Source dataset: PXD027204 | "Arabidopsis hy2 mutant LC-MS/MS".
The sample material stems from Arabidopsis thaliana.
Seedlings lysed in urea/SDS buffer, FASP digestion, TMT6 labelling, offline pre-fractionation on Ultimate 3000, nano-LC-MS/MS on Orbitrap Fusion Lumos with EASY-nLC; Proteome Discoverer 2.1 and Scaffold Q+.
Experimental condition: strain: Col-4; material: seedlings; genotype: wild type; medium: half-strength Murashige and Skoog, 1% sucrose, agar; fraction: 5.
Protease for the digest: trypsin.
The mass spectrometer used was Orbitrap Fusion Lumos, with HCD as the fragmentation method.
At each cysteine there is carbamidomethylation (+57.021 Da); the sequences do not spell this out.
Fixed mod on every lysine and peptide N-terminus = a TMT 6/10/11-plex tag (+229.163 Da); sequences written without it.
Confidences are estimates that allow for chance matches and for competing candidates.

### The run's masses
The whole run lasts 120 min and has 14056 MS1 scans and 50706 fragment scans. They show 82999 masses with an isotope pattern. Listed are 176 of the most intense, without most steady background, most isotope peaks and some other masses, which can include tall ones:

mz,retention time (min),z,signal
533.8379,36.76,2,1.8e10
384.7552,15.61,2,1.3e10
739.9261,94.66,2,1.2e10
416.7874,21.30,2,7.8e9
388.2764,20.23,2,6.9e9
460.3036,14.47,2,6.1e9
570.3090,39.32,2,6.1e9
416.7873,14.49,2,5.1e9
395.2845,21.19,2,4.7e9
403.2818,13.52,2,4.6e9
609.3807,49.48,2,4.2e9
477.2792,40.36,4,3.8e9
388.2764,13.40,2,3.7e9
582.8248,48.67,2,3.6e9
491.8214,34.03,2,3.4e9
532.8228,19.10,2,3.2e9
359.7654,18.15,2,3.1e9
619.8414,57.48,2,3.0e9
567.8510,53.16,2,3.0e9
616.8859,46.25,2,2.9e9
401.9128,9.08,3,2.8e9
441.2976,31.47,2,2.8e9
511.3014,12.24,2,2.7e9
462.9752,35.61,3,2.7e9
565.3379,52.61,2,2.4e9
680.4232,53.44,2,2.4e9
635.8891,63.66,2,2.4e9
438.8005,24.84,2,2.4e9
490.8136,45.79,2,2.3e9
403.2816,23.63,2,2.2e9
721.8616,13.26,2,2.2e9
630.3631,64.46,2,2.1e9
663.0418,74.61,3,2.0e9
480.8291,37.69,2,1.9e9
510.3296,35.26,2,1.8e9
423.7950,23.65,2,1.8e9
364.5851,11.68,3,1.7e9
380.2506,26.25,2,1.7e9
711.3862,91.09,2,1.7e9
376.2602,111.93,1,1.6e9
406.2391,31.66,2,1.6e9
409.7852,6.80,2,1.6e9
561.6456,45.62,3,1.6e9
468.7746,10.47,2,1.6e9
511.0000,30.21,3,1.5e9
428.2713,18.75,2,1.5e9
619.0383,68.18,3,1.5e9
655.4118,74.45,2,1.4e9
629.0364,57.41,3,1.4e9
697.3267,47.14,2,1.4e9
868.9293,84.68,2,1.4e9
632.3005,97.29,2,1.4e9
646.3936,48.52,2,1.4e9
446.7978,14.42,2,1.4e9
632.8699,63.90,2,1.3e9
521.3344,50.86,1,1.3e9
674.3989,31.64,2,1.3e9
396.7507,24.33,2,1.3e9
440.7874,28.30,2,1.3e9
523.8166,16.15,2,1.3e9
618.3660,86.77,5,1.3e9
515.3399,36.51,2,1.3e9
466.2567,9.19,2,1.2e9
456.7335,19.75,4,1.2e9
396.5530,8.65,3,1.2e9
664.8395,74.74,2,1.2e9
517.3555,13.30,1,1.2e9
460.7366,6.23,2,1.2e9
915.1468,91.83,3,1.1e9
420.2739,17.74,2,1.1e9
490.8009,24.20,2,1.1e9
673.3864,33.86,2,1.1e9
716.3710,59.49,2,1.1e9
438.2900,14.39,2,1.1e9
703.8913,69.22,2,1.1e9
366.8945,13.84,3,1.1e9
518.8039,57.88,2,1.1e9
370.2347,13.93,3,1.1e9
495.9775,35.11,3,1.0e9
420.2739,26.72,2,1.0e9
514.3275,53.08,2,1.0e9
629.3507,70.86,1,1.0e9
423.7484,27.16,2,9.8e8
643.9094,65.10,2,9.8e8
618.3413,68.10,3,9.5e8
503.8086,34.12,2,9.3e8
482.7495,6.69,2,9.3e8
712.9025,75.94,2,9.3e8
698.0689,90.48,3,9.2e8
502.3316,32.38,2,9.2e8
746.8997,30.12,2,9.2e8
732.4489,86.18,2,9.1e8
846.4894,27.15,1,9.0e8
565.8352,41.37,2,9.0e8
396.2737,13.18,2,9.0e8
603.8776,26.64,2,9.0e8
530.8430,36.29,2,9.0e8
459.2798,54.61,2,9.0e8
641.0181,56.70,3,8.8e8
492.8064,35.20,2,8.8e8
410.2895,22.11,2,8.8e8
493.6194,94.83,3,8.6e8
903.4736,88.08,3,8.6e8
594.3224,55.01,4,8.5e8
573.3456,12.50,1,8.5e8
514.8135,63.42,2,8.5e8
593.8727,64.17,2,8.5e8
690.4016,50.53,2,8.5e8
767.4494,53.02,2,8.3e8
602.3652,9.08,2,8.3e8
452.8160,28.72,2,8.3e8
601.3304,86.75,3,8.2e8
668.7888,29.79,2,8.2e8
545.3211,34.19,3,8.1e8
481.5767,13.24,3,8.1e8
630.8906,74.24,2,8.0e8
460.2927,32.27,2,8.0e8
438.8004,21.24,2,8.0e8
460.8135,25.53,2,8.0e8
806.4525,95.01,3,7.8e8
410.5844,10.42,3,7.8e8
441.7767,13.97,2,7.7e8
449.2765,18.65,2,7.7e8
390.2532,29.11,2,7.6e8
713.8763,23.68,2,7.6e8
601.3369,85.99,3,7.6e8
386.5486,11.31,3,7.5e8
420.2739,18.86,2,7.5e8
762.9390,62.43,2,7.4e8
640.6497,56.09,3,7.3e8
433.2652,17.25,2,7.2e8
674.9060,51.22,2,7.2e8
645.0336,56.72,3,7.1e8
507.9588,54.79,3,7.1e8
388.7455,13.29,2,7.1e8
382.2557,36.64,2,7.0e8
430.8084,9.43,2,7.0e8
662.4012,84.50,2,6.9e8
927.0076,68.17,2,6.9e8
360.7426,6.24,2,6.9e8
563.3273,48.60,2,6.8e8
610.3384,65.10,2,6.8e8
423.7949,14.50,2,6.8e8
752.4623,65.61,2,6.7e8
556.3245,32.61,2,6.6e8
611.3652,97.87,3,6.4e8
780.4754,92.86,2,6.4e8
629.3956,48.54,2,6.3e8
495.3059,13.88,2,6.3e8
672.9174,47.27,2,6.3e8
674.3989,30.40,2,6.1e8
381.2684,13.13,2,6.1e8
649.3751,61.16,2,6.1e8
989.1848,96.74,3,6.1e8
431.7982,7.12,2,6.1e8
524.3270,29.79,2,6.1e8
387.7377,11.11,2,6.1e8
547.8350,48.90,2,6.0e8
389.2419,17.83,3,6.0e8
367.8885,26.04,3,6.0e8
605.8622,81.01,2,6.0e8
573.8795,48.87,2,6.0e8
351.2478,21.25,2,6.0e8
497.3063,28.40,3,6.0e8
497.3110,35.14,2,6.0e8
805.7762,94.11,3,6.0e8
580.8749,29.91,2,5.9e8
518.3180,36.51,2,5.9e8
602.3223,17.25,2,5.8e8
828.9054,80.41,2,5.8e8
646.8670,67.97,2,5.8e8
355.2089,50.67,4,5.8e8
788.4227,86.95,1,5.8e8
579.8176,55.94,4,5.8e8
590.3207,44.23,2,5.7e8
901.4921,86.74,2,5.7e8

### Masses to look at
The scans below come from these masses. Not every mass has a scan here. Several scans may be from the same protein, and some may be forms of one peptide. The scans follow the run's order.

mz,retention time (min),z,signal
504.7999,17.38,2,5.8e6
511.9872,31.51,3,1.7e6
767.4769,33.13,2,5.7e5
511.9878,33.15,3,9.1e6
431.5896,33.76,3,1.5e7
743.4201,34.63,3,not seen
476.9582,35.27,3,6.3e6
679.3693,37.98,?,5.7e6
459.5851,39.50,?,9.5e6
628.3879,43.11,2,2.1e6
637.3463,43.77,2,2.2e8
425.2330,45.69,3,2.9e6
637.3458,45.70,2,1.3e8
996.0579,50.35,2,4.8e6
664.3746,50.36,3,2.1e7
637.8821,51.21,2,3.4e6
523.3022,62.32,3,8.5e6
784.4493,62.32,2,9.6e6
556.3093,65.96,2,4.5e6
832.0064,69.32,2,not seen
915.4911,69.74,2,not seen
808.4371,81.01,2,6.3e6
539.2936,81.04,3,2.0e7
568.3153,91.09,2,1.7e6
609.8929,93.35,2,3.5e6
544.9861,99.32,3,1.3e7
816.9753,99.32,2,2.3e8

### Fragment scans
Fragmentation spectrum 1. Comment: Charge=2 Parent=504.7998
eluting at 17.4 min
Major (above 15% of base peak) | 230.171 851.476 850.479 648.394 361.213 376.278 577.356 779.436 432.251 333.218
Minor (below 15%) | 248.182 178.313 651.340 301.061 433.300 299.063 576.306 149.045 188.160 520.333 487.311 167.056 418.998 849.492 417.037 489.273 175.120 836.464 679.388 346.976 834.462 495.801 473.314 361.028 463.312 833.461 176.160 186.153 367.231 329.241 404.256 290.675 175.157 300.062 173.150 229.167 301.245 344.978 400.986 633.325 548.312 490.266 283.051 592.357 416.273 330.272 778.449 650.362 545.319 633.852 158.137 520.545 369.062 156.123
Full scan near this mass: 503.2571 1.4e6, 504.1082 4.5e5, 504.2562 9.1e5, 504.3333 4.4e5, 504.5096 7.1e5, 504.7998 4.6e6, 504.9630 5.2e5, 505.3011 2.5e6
Fragment ions: -
Proposed peptide: no peptide assigned

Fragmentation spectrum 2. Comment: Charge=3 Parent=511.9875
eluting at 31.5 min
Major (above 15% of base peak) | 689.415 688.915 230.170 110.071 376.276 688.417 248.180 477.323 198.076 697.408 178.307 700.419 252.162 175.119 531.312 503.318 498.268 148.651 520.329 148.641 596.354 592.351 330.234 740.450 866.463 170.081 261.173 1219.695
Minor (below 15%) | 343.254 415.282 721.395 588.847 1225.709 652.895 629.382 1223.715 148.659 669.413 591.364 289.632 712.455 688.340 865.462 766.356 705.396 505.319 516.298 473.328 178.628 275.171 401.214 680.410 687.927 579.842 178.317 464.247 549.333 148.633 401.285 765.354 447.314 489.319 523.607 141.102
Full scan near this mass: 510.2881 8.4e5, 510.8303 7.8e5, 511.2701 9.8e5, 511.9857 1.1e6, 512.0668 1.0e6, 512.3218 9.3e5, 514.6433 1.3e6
Fragment ions:
m/z 230.170: cleaved tag
m/z 343.254: b1
m/z 376.276: y1
m/z 415.282: b3 2+
m/z 505.319: y2
m/z 579.842: b6 2+
m/z 596.354: y6 2+
m/z 705.396: y4
Proposed peptide: IKEAEEK
Assignment confidence: weak
Other possibilities: LEKAEEK (very weak)
More than one sequence is compatible with the scan.
Protein: 20 kDa chaperonin, chloroplastic (CPN20, O65282), if the peptide is right

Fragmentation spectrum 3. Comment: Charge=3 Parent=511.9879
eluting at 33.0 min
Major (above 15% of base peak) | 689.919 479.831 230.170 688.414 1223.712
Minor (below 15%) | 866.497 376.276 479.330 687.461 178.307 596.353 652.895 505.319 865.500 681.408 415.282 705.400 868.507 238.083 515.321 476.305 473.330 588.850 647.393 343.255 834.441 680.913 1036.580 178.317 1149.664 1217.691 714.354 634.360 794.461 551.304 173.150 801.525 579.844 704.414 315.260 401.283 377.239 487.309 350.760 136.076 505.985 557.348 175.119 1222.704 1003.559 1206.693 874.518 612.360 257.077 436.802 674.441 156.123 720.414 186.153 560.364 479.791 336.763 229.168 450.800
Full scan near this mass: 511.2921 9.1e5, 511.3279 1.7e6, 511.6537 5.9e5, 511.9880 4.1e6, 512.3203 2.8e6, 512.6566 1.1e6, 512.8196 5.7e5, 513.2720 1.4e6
Fragment ions:
m/z 230.170: cleaved tag
m/z 315.260: a1
m/z 343.255: b1
m/z 350.760: b2 2+
m/z 376.276: y1
m/z 415.282: b3 2+
m/z 450.800: b4 2+
m/z 487.309: y2-H2O
m/z 505.319: y2
m/z 505.985: prec-H2O 3+
m/z 515.321: b5 2+
m/z 579.844: b6 2+
m/z 596.353: y6 2+
m/z 634.360: y3
m/z 705.400: y4
m/z 834.441: y5
Proposed peptide: IKEAEEK
Assignment confidence: very strong
Protein: 20 kDa chaperonin, chloroplastic (CPN20, O65282)

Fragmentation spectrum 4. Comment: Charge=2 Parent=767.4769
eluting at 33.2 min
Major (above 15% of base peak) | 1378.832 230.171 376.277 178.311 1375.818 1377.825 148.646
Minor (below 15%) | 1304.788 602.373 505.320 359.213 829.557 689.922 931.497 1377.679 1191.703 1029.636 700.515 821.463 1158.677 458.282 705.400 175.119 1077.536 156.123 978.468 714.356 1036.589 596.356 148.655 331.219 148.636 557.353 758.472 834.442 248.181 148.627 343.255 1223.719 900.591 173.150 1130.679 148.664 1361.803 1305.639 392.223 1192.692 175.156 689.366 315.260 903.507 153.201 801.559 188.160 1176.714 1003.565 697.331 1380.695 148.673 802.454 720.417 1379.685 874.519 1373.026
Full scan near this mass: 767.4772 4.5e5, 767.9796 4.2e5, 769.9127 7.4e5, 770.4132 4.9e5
The same neutral mass as scan 3, at another charge and at about the same time. Recurring here: scan 3's b1, y1, y2, y4, y5 and y6 2+.
Fragment ions:
m/z 230.171: cleaved tag
m/z 315.260: a1
m/z 343.255: b1
m/z 376.277: y1
m/z 505.320: y2
m/z 596.356: y6 2+
m/z 700.515: b2
m/z 705.400: y4
m/z 758.472: prec-H2O 2+
m/z 801.559: a3
m/z 829.557: b3
m/z 834.442: y5
m/z 900.591: b4
m/z 1029.636: b5
m/z 1130.679: a6
m/z 1158.677: b6
m/z 1191.703: y6
Proposed peptide: IKEAEEK
Assignment confidence: very strong
Protein: 20 kDa chaperonin, chloroplastic (CPN20, O65282)
Likely also present: EVVYTPGQQER [z=2] - y1 175.119, b2 458.282, b3 557.353, y6 714.356, b4 720.417, b5 821.463, y8 978.468, y9 1077.536

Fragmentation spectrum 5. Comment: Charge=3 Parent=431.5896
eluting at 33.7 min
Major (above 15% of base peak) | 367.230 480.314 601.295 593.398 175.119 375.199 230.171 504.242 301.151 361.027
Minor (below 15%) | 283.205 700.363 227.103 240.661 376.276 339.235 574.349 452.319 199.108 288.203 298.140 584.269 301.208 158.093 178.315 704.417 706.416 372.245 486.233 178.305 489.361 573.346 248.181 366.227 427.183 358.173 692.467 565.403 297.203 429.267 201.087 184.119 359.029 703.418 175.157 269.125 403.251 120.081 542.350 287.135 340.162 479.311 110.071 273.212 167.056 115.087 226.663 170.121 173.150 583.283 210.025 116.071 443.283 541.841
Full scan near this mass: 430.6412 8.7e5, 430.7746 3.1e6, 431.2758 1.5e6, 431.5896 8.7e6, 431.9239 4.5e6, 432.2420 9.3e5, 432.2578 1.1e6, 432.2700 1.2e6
Fragment ions:
m/z 110.071: immonium H
m/z 158.093: y1-NH3
m/z 175.119: y1
m/z 184.119: b1 2+
m/z 199.108: int PE-CO
m/z 201.087: int EA
m/z 227.103: int PE
m/z 230.171: cleaved tag
m/z 240.661: b2 2+
m/z 287.135: y2-NH3
m/z 297.203: b3 2+
m/z 298.140: int PEA
m/z 301.151: y5 2+
m/z 339.235: a1
m/z 358.173: y3-NH3
m/z 367.230: b1
m/z 375.199: y3
m/z 427.183: int PEAE
m/z 452.319: a2
m/z 480.314: b2
m/z 486.233: y4-H2O
m/z 504.242: y4
m/z 565.403: a3
m/z 583.283: y5-H2O
m/z 584.269: y5-NH3
m/z 593.398: b3
m/z 601.295: y5
m/z 692.467: b4
m/z 700.363: y6
Proposed peptide: HILVPEAER
Assignment confidence: very strong
Protein: Flocculation protein (DUF1296) (At3g07660, Q0WUY5)

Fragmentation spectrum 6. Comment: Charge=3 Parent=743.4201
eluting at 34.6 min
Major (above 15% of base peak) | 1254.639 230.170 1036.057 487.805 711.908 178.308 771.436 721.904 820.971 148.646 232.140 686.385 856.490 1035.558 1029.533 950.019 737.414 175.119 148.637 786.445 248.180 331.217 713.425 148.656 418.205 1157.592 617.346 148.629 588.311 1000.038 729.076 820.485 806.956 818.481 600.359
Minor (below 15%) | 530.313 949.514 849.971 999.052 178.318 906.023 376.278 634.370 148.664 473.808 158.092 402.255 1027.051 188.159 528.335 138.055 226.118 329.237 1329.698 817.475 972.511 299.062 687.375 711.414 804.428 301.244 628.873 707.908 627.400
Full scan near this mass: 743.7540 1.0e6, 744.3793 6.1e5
Fragment ions:
m/z 158.092: y1-NH3
m/z 175.119: y1
m/z 226.118: int PQ
m/z 230.170: cleaved tag
m/z 232.140: y2
m/z 331.217: b1
m/z 402.255: b2
m/z 418.205: y4
m/z 487.805: b5 2+
m/z 530.313: b3
m/z 588.311: y6
m/z 600.359: b7 2+
m/z 617.346: b4
m/z 628.873: b8 2+
m/z 687.375: y7
m/z 721.904: b10 2+
m/z 737.414: prec-H2O 3+
m/z 771.436: b11 2+
m/z 786.445: y8
m/z 820.971: b12 2+
m/z 849.971: y15 2+
m/z 856.490: b13 2+
m/z 906.023: b14 2+
m/z 949.514: y17 2+
m/z 950.019: y17 2+ iso1
m/z 972.511: y10
m/z 999.052: b16 2+
m/z 1029.533: y11
m/z 1157.592: y12
m/z 1254.639: y13
Proposed peptide: TAQSKPQGGEVVAVGEGR
Assignment confidence: very strong
Protein: 20 kDa chaperonin, chloroplastic (CPN20, O65282)

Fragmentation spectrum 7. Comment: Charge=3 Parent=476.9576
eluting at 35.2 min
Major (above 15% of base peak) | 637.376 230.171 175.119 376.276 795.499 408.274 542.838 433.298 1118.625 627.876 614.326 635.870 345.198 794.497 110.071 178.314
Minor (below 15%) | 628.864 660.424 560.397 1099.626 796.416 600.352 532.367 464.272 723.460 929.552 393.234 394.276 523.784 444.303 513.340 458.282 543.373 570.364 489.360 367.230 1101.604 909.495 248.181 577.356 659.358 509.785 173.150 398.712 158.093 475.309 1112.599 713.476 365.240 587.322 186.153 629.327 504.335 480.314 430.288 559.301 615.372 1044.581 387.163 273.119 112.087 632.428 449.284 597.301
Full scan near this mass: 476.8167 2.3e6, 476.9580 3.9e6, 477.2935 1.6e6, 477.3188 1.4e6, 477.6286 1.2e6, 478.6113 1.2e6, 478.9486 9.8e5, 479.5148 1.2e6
Fragment ions:
m/z 112.087: immonium R-NH3
m/z 158.093: y1-NH3
m/z 175.119: y1
m/z 230.171: cleaved tag
m/z 273.119: y2-NH3
m/z 345.198: b1
m/z 387.163: y3-NH3
m/z 408.274: b3 2+
m/z 430.288: a2
m/z 458.282: b2
m/z 504.335: b5-H2O 2+
m/z 513.340: b5 2+
m/z 542.838: y7 2+
m/z 570.364: b6 2+
m/z 597.301: y5-NH3
m/z 614.326: y5
m/z 627.876: b7 2+
Proposed peptide: DLKPLNDR
Assignment confidence: very strong
Protein: 20 kDa chaperonin, chloroplastic (CPN20, O65282)
Likely also present: LSGGDHIHAGTVVGK [z=4] - y1 376.276, y2 433.298, y3 532.367, b5 659.358, b6 796.416, b7 909.495

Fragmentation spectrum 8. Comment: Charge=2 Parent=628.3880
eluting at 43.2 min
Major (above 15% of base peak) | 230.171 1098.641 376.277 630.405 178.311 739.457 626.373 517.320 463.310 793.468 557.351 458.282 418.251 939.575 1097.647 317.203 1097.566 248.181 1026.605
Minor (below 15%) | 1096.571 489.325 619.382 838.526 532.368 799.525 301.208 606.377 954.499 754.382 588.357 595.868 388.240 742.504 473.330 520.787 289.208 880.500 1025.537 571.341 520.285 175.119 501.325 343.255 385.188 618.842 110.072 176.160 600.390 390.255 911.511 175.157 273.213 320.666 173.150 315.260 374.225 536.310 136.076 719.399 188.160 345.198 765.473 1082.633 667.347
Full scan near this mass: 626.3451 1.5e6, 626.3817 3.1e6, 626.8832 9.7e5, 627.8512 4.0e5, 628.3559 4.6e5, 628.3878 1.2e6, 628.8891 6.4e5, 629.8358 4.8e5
Fragment ions:
m/z 136.076: immonium Y
m/z 230.171: cleaved tag
m/z 289.208: a1
m/z 317.203: b1
m/z 376.277: y1
m/z 390.255: a2
m/z 418.251: b2
m/z 463.310: y2
m/z 489.325: a3
m/z 517.320: b3
m/z 619.382: prec-H2O 2+
m/z 626.373: y3
m/z 630.405: b4
m/z 739.457: y4
m/z 765.473: a5
m/z 793.468: b5
m/z 838.526: y5
m/z 880.500: b6
m/z 939.575: y6
Proposed peptide: STVLYSK
Assignment confidence: very strong
Protein: 20 kDa chaperonin, chloroplastic (CPN20, O65282)

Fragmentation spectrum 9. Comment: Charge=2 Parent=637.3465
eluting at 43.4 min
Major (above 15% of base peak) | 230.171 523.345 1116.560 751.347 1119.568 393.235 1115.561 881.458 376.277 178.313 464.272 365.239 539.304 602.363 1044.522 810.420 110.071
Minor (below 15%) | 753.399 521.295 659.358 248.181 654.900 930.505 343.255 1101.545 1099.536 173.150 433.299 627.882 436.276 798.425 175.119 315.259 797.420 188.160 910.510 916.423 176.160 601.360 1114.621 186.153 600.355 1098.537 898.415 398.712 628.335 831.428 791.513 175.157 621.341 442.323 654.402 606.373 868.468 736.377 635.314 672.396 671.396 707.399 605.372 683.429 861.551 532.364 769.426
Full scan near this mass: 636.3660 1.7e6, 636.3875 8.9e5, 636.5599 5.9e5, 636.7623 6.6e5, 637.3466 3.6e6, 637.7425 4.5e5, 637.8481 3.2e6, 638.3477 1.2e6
Fragment ions:
m/z 230.171: cleaved tag
m/z 365.239: a1
m/z 376.277: y1
m/z 393.235: b1
m/z 436.276: a2
m/z 464.272: b2
m/z 521.295: b3
m/z 523.345: y2
m/z 621.341: y3-NH3
m/z 628.335: prec-H2O 2+
m/z 736.377: y4-NH3
m/z 751.347: b5
m/z 753.399: y4
m/z 810.420: y5
m/z 881.458: y6
m/z 898.415: b6
Proposed peptide: YAGN(+0.98)DFK
Assignment confidence: moderate
Protein: 20 kDa chaperonin, chloroplastic (CPN20, O65282), if the peptide is right

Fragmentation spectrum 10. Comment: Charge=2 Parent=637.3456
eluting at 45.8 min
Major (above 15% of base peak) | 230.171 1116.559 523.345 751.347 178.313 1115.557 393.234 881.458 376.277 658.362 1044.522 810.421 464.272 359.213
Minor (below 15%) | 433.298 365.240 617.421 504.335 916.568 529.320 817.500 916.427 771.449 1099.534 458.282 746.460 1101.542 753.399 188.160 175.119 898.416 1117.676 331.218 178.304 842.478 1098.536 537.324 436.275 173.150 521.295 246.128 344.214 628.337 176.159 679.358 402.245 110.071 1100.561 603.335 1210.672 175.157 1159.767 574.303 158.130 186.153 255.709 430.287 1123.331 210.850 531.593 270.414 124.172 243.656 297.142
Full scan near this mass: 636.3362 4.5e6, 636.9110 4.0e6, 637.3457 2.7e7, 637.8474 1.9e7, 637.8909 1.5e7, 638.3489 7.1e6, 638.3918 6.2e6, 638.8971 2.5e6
Fragment ions:
m/z 230.171: cleaved tag
m/z 365.240: a1
m/z 376.277: y1
m/z 393.234: b1
m/z 436.275: a2
m/z 464.272: b2
m/z 521.295: b3
m/z 523.345: y2
m/z 628.337: prec-H2O 2+
m/z 751.347: b5
m/z 753.399: y4
m/z 810.421: y5
m/z 881.458: y6
m/z 898.416: b6
Proposed peptide: YAGN(+0.98)DFK
Assignment confidence: strong
Protein: 20 kDa chaperonin, chloroplastic (CPN20, O65282)

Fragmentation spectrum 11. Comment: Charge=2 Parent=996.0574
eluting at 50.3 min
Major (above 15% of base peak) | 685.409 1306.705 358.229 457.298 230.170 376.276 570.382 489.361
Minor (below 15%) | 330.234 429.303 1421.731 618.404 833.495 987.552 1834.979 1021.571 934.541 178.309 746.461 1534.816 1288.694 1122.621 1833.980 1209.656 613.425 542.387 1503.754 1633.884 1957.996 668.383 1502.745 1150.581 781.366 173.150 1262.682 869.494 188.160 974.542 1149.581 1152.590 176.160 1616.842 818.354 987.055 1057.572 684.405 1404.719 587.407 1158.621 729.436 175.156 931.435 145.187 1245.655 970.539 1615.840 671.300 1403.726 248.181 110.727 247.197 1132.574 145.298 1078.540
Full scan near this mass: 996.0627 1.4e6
Fragment ions:
m/z 230.170: cleaved tag
m/z 330.234: a1
m/z 358.229: b1
m/z 376.276: y1
m/z 429.303: a2
m/z 457.298: b2
m/z 489.361: y2
m/z 542.387: a3
m/z 570.382: b3
m/z 618.404: y3
m/z 668.383: b4-NH3
m/z 685.409: b4
m/z 729.436: y4-NH3
m/z 746.461: y4
m/z 833.495: y5
m/z 869.494: b6
m/z 934.541: y6
m/z 970.539: b7
m/z 987.055: prec-H2O 2+
m/z 987.552: prec-NH3 2+
m/z 1021.571: y7
m/z 1057.572: b8
m/z 1122.621: y8
m/z 1158.621: b9
m/z 1209.656: y9
m/z 1245.655: b10
m/z 1288.694: y10-H2O
m/z 1306.705: y10
m/z 1403.726: y11-H2O
m/z 1404.719: y11-NH3
m/z 1421.731: y11
m/z 1502.745: b12
m/z 1503.754: b12 iso1
m/z 1534.816: y12
m/z 1615.840: b13
m/z 1616.842: b13 iso1
m/z 1633.884: y13
Proposed peptide: QVIDPSTSTSQEIK
Assignment confidence: very strong
Protein: Flocculation protein (DUF1296) (At3g07660, Q0WUY5)

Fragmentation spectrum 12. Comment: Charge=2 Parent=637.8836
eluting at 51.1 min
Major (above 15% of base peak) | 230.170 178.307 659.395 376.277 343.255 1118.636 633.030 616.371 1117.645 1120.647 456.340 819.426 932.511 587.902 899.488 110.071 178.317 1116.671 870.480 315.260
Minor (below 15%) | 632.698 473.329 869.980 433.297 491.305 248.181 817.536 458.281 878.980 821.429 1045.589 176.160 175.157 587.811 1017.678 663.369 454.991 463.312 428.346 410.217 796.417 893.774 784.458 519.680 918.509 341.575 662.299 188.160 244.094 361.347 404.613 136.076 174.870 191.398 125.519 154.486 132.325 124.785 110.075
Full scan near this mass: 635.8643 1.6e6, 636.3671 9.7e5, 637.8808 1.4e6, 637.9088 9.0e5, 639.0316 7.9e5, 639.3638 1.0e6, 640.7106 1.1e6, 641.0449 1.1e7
Fragment ions:
m/z 230.170: cleaved tag
m/z 315.260: a1
m/z 343.255: b1
m/z 376.277: y1
m/z 410.217: y5 2+
m/z 428.346: a2
m/z 456.340: b2
m/z 491.305: y2
m/z 616.371: b3
m/z 659.395: y4
m/z 784.458: b5
m/z 819.426: y5
m/z 899.488: b6
m/z 932.511: y6
Proposed peptide: LLCPADK
Assignment confidence: weak
Other possibilities: ILCPADK (weak)
Leucine and isoleucine cannot be told apart here.
Protein: RNA-binding KH domain-containing protein RCF3 (RCF3, Q8W4B1)

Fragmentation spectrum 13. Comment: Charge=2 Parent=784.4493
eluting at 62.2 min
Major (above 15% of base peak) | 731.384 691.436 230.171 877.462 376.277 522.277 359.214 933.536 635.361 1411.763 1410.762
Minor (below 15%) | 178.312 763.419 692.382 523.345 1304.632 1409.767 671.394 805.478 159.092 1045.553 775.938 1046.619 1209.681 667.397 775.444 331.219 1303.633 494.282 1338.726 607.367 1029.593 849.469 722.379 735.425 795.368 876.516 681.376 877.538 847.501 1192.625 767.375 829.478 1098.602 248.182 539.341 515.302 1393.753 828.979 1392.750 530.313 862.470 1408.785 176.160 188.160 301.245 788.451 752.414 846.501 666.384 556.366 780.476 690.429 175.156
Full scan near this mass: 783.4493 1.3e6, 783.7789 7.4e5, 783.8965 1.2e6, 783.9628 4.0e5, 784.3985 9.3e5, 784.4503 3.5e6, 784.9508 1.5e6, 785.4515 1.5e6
Fragment ions:
m/z 230.171: cleaved tag
m/z 331.219: a1
m/z 359.214: b1
m/z 376.277: y1
m/z 494.282: a2
m/z 515.302: y8-NH3 2+
m/z 522.277: b2
m/z 523.345: y2
m/z 607.367: a3
m/z 635.361: b3
m/z 691.436: y4
m/z 692.382: b4
m/z 735.425: a5
m/z 763.419: b5
m/z 775.444: prec-H2O 2+
m/z 775.938: prec-NH3 2+
m/z 788.451: y5-NH3
m/z 805.478: y5
m/z 849.469: a6
m/z 876.516: y6
m/z 877.462: b6
m/z 933.536: y7
m/z 1029.593: y8-NH3
m/z 1045.553: b8
m/z 1046.619: y8
m/z 1192.625: b9
m/z 1209.681: y9
Proposed peptide: EYIGANPAFK
Assignment confidence: very strong
Protein: ENHANCED DISEASE RESISTANCE protein (DUF1336) (At5g35180, F4JYC1)

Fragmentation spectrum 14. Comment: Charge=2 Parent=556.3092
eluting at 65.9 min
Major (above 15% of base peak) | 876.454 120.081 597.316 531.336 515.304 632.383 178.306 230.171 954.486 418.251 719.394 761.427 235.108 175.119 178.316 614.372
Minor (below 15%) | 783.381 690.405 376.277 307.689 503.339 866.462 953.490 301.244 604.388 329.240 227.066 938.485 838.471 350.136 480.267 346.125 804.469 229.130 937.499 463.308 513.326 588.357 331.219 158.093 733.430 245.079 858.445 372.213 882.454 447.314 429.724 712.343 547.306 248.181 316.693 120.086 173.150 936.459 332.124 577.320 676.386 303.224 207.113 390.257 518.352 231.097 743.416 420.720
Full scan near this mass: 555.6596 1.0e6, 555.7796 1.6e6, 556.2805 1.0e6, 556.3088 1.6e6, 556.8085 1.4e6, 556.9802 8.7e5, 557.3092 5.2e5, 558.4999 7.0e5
Fragment ions:
m/z 120.081: immonium F
m/z 158.093: y1-NH3
m/z 175.119: y1
m/z 229.130: y2-NH3
m/z 230.171: cleaved tag
m/z 301.244: a1
m/z 329.240: b1
m/z 515.304: b3
m/z 547.306: prec-H2O 2+
m/z 597.316: y5
m/z 712.343: y6
m/z 719.394: b5
m/z 783.381: y7
m/z 838.471: a6
m/z 866.462: b6
m/z 937.499: b7
Proposed peptide: VADFGFAR
Assignment confidence: very strong
Protein: Calmodulin-binding receptor-like cytoplasmic kinase 2 (CRCK2, Q8VZJ9) (or a close relative)

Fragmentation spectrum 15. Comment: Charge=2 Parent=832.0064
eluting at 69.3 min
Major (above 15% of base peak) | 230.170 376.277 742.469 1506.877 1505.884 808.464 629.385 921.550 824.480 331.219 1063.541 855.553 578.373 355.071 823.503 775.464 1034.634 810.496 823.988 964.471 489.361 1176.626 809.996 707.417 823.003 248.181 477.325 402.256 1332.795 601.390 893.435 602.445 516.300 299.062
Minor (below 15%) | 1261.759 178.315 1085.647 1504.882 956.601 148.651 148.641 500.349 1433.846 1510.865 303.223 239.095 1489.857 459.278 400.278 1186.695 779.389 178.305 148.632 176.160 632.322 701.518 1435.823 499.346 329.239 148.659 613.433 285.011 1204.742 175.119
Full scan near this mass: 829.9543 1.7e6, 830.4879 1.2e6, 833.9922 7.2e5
Fragment ions:
m/z 230.170: cleaved tag
m/z 303.223: a1
m/z 331.219: b1
m/z 376.277: y1
m/z 402.256: b2
m/z 459.278: b3
m/z 477.325: y2
m/z 516.300: b4
m/z 578.373: y3
m/z 601.390: a5
m/z 629.385: b5
m/z 707.417: y4
m/z 742.469: b6
m/z 808.464: y5
m/z 823.003: prec-H2O 2+
m/z 823.503: prec-NH3 2+
m/z 855.553: b7
m/z 921.550: y6
m/z 956.601: b8
m/z 1034.634: y7
m/z 1085.647: b9
m/z 1186.695: b10
m/z 1204.742: y9
m/z 1261.759: y10
m/z 1332.795: y11
Proposed peptide: TAGGLLLTETTK
Assignment confidence: very strong
Protein: 20 kDa chaperonin, chloroplastic (CPN20, O65282)
Likely also present: SNSNFNAVILK [z=2] - y2 489.361, y3 602.445, b4 632.322, y4 701.518, b5 779.389, b6 893.435, b7 964.471, b8 1063.541, b9 1176.626

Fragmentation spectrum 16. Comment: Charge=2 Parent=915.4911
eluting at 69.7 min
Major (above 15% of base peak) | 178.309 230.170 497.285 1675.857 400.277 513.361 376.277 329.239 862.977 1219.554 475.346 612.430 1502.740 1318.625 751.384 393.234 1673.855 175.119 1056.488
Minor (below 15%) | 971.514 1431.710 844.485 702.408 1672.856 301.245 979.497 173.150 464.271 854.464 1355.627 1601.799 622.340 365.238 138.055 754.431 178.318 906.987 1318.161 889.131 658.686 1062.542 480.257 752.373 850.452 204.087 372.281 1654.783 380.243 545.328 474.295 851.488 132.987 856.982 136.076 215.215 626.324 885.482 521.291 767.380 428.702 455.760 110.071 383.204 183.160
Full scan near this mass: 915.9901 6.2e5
Fragment ions:
m/z 136.076: immonium Y
m/z 230.170: cleaved tag
m/z 365.238: a1
m/z 376.277: y1
m/z 393.234: b1
m/z 464.271: b2
m/z 475.346: y2
m/z 521.291: b3
m/z 622.340: b4
m/z 751.384: b5
m/z 850.452: b6
m/z 851.488: y5
m/z 979.497: b7
m/z 1355.627: b10
Proposed peptide: YAGTEVEFNDVK
Assignment confidence: very strong
Protein: 20 kDa chaperonin, chloroplastic (CPN20, O65282)
Likely also present: VALVYGQMNEPPGAR [z=2] - y1 175.119, b2 400.277, y5 497.285, b3 513.361, b4 612.430, y6 626.324, y10 1056.488, y11 1219.554, y12 1318.625, y13 1431.710, y14 1502.740

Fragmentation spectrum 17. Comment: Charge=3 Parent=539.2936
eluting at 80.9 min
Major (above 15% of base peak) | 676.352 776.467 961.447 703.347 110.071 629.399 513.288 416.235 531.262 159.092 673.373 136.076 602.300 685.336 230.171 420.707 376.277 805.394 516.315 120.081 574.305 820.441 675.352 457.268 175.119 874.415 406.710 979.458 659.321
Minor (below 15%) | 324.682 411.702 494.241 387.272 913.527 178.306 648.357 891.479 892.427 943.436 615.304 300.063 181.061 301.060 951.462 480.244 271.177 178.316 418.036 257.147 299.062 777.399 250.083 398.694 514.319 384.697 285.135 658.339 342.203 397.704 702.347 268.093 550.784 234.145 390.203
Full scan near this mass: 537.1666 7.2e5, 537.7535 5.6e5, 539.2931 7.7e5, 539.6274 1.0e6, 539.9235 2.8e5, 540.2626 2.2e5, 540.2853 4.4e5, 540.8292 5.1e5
Fragment ions:
m/z 110.071: immonium H
m/z 120.081: immonium F
m/z 175.119: y1
m/z 230.171: cleaved tag
m/z 271.177: y2-NH3
m/z 285.135: int HF
m/z 342.203: int LEV
m/z 387.272: y3
m/z 390.203: int FLE
m/z 411.702: b6-H2O 2+
m/z 416.235: b2
m/z 420.707: b6 2+
m/z 457.268: y7 2+
m/z 494.241: b7 2+
m/z 516.315: y4
m/z 531.262: b3
m/z 550.784: b8 2+
m/z 574.305: a4
m/z 602.300: b4
m/z 615.304: b9 2+
m/z 629.399: y5
m/z 658.339: y11 2+
m/z 675.352: a5
m/z 685.336: b5-H2O
m/z 703.347: b5
m/z 776.467: y6
m/z 913.527: y7
Proposed peptide: ADDATHFLEVIR
Assignment confidence: very strong
Protein: Clathrin heavy chain 2 (CHC2, Q0WLB5)

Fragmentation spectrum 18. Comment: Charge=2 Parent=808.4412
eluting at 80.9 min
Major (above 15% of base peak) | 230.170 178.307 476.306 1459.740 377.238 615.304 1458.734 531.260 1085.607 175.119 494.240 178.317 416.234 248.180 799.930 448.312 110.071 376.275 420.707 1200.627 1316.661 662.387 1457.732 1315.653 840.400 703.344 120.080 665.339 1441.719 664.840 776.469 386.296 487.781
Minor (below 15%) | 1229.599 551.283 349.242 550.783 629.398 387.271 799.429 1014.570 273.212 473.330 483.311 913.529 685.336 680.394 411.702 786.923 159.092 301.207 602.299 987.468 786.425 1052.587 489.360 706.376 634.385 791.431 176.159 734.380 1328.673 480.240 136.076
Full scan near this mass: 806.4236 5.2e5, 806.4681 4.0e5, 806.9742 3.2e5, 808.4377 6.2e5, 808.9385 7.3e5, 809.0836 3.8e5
Same neutral mass as scan 17, at another charge and at about the same time. The peaks in common include that scan's b7 2+, b8 2+, b9 2+, y1, y3, y5, y6 and y7.
Fragment ions:
m/z 110.071: immonium H
m/z 120.080: immonium F
m/z 175.119: y1
m/z 230.170: cleaved tag
m/z 273.212: a1
m/z 301.207: b1
m/z 387.271: y3
m/z 411.702: b6-H2O 2+
m/z 416.234: b2
m/z 420.707: b6 2+
m/z 494.240: b7 2+
m/z 531.260: b3
m/z 550.783: b8 2+
m/z 551.283: b8 2+ iso1
m/z 602.299: b4
m/z 615.304: b9 2+
m/z 629.398: y5
m/z 664.840: b10 2+
m/z 665.339: b10 2+ iso1
m/z 685.336: b5-H2O
m/z 703.344: b5
m/z 776.469: y6
m/z 799.429: prec-H2O 2+
m/z 799.930: prec-NH3 2+
m/z 840.400: b6
m/z 913.529: y7
m/z 987.468: b7
m/z 1014.570: y8
m/z 1085.607: y9
m/z 1200.627: y10
m/z 1229.599: b9
m/z 1315.653: y11
m/z 1316.661: y11 iso1
m/z 1328.673: b10
Proposed peptide: ADDATHFLEVIR
Assignment confidence: very strong
Protein: Clathrin heavy chain 2 (CHC2, Q0WLB5)

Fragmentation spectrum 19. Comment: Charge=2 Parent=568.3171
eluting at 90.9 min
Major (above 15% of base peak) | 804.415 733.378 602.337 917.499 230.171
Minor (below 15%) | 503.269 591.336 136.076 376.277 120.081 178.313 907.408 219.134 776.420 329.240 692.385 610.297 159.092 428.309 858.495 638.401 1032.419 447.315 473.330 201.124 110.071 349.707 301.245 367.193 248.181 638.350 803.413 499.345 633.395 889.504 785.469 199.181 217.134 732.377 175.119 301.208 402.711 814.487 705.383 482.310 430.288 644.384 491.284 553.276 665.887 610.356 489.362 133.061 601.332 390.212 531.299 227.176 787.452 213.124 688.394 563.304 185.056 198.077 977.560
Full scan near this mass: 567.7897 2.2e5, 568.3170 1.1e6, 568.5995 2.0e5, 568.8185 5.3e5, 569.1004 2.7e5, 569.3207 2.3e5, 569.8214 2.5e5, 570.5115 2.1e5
Fragment ions:
m/z 199.181: int IL-CO
m/z 201.124: y2-H2O
m/z 219.134: y2
m/z 227.176: int IL
m/z 230.171: cleaved tag
m/z 301.208: b1
m/z 503.269: b3
m/z 602.337: b4
m/z 705.383: a5
m/z 733.378: b5
m/z 776.420: a6
m/z 804.415: b6
m/z 889.504: a7
m/z 917.499: b7
Proposed peptide: ASDVMAILS
Assignment confidence: very strong
Protein: 20 kDa chaperonin, chloroplastic (CPN20, O65282)

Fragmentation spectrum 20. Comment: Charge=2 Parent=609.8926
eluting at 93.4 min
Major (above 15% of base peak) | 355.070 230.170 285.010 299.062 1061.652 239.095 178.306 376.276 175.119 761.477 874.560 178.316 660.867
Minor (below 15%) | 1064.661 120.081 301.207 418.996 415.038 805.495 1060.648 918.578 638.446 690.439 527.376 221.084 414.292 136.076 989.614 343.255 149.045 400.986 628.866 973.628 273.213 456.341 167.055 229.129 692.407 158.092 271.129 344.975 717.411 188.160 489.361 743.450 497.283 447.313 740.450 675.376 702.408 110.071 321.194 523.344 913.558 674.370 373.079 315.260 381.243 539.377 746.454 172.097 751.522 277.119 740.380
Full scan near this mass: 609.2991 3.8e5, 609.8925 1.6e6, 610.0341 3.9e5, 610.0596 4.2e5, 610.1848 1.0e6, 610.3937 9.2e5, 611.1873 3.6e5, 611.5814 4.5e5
Fragment ions:
m/z 136.076: immonium Y
m/z 158.092: y1-NH3
m/z 175.119: y1
m/z 229.129: y2-NH3
m/z 230.170: cleaved tag
m/z 273.213: a1
m/z 301.207: b1
m/z 414.292: b2
m/z 527.376: b3
m/z 675.376: y6-NH3
m/z 690.439: b4
m/z 692.407: y6
m/z 761.477: b5
m/z 805.495: y7
m/z 874.560: b6
m/z 918.578: y8
m/z 973.628: b7
Proposed peptide: AILYALVAR
Assignment confidence: very strong
Protein: Vesicle-associated membrane protein 711 (VAMP711, O49377)

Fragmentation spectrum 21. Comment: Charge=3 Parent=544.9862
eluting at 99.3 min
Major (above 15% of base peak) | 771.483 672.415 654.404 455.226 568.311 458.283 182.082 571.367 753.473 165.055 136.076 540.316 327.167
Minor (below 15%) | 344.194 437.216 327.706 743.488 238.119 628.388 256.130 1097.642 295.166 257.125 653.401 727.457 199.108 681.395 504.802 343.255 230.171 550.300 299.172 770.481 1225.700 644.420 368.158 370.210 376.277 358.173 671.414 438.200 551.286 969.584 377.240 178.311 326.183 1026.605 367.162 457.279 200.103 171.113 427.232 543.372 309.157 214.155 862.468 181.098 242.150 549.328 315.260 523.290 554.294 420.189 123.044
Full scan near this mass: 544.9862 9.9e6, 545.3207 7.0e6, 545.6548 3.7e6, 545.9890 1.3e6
Fragment ions:
m/z 136.076: immonium Y
m/z 171.113: int PT-CO
m/z 181.098: int PT-H2O
m/z 182.082: y1
m/z 199.108: int PT
m/z 200.103: int AQ
m/z 214.155: int QI-CO
m/z 230.171: cleaved tag
m/z 238.119: int PTG-H2O
m/z 242.150: int QI
m/z 256.130: int PTG
m/z 257.125: int GAQ
m/z 295.166: y2
m/z 315.260: a1
m/z 327.167: int PTGA
m/z 343.255: b1
m/z 358.173: int TGAQ
m/z 370.210: int GAQI
m/z 455.226: int PTGAQ
m/z 458.283: b2
m/z 543.372: a3
m/z 568.311: int PTGAQI
m/z 571.367: b3
m/z 644.420: a4
m/z 654.404: b4-H2O
m/z 672.415: b4
m/z 743.488: a5
m/z 753.473: b5-H2O
m/z 771.483: b5
m/z 862.468: y8
m/z 969.584: b7
m/z 1026.605: b8
m/z 1097.642: b9
m/z 1225.700: b10
Proposed peptide: IDITVPTGAQIIY
Assignment confidence: very strong
Protein: 20 kDa chaperonin, chloroplastic (CPN20, O65282)

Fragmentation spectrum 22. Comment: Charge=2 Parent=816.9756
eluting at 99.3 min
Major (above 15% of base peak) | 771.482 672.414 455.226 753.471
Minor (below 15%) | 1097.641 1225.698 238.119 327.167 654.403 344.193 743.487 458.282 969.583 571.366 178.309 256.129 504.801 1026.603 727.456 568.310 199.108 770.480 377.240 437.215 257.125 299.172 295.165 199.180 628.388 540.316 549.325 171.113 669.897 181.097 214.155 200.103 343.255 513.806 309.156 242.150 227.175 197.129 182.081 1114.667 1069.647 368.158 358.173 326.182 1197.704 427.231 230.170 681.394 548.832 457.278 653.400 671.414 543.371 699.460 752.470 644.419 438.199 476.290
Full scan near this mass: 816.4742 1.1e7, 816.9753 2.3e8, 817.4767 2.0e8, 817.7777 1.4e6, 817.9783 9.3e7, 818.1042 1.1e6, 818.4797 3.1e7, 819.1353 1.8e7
Same neutral mass as scan 21, at another charge and at about the same time. Shared peaks include scan 21's b4, b5, b7, b8, b9, b10, y1 and y2.
Fragment ions:
m/z 171.113: int PT-CO
m/z 181.097: int PT-H2O
m/z 182.081: y1
m/z 197.129: int VP
m/z 199.108: int PT
m/z 199.180: int II-CO
m/z 200.103: int AQ
m/z 214.155: int QI-CO
m/z 227.175: int II
m/z 230.170: cleaved tag
m/z 238.119: int PTG-H2O
m/z 242.150: int QI
m/z 256.129: int PTG
m/z 257.125: int GAQ
m/z 295.165: y2
m/z 327.167: int PTGA
m/z 343.255: b1
m/z 358.173: int TGAQ
m/z 455.226: int PTGAQ
m/z 458.282: b2
m/z 543.371: a3
m/z 568.310: int PTGAQI
m/z 571.366: b3
m/z 644.419: a4
m/z 654.403: b4-H2O
m/z 672.414: b4
m/z 743.487: a5
m/z 753.471: b5-H2O
m/z 771.482: b5
m/z 969.583: b7
m/z 1026.603: b8
m/z 1069.647: a9
m/z 1097.641: b9
m/z 1197.704: a10
m/z 1225.698: b10
Proposed peptide: IDITVPTGAQIIY
Assignment confidence: very strong
Protein: 20 kDa chaperonin, chloroplastic (CPN20, O65282)

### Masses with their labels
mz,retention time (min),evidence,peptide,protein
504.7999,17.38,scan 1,unknown,-
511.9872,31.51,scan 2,IKEAEEK (uncertain),"CPN20, if the peptide is right"
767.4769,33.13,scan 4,IKEAEEK,CPN20
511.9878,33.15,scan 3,IKEAEEK,CPN20
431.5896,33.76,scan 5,HILVPEAER,Flocculation protein (DUF1296) (Q0WUY5)
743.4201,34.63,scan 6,TAQSKPQGGEVVAVGEGR,CPN20
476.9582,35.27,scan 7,DLKPLNDR,CPN20
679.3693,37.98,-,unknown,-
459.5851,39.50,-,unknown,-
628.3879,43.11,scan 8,STVLYSK,CPN20
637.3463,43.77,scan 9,YAGN(+0.98)DFK (uncertain),"CPN20, if the peptide is right"
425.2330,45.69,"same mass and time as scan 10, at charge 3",YAGN(+0.98)DFK,CPN20
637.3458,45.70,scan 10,YAGN(+0.98)DFK,CPN20
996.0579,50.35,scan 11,QVIDPSTSTSQEIK,Flocculation protein (DUF1296) (Q0WUY5)
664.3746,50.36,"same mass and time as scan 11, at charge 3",QVIDPSTSTSQEIK,Flocculation protein (DUF1296) (Q0WUY5)
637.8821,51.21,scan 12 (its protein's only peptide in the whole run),LLCPADK (I or L uncertain),RCF3 (rests on one peptide)
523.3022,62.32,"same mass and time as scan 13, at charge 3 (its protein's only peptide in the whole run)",EYIGANPAFK,ENHANCED DISEASE RESISTANCE protein (DUF1336) (F4JYC1) (rests on one peptide)
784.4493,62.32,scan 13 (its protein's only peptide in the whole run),EYIGANPAFK,ENHANCED DISEASE RESISTANCE protein (DUF1336) (F4JYC1) (rests on one peptide)
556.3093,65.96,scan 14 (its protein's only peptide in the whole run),VADFGFAR,CRCK2 (or a close relative) (rests on one peptide)
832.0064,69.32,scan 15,TAGGLLLTETTK,CPN20
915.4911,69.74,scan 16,YAGTEVEFNDVK,CPN20
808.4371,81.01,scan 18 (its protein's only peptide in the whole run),ADDATHFLEVIR,CHC2 (rests on one peptide)
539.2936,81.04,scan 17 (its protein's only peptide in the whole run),ADDATHFLEVIR,CHC2 (rests on one peptide)
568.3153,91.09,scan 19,ASDVMAILS,CPN20
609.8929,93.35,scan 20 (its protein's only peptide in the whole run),AILYALVAR,VAMP711 (rests on one peptide)
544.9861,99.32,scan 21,IDITVPTGAQIIY,CPN20
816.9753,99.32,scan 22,IDITVPTGAQIIY,CPN20

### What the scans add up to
- Scans 3, 4, 6, 7, 8, 10, 15, 16, 19, 21 and 22: 9 peptides of 20 kDa chaperonin, chloroplastic (CPN20, O65282). These scans cover residues 73-79, 89-106, 113-125, 128-139, 159-166, 178-189, 220-233 and 245-253 of its 253 residues. Scans 2 and 9 may belong here too.
- Scans 5 and 11: 2 peptides of Flocculation protein (DUF1296) (At3g07660, Q0WUY5). These scans cover residues 122-135 and 374-382 of its 841 residues.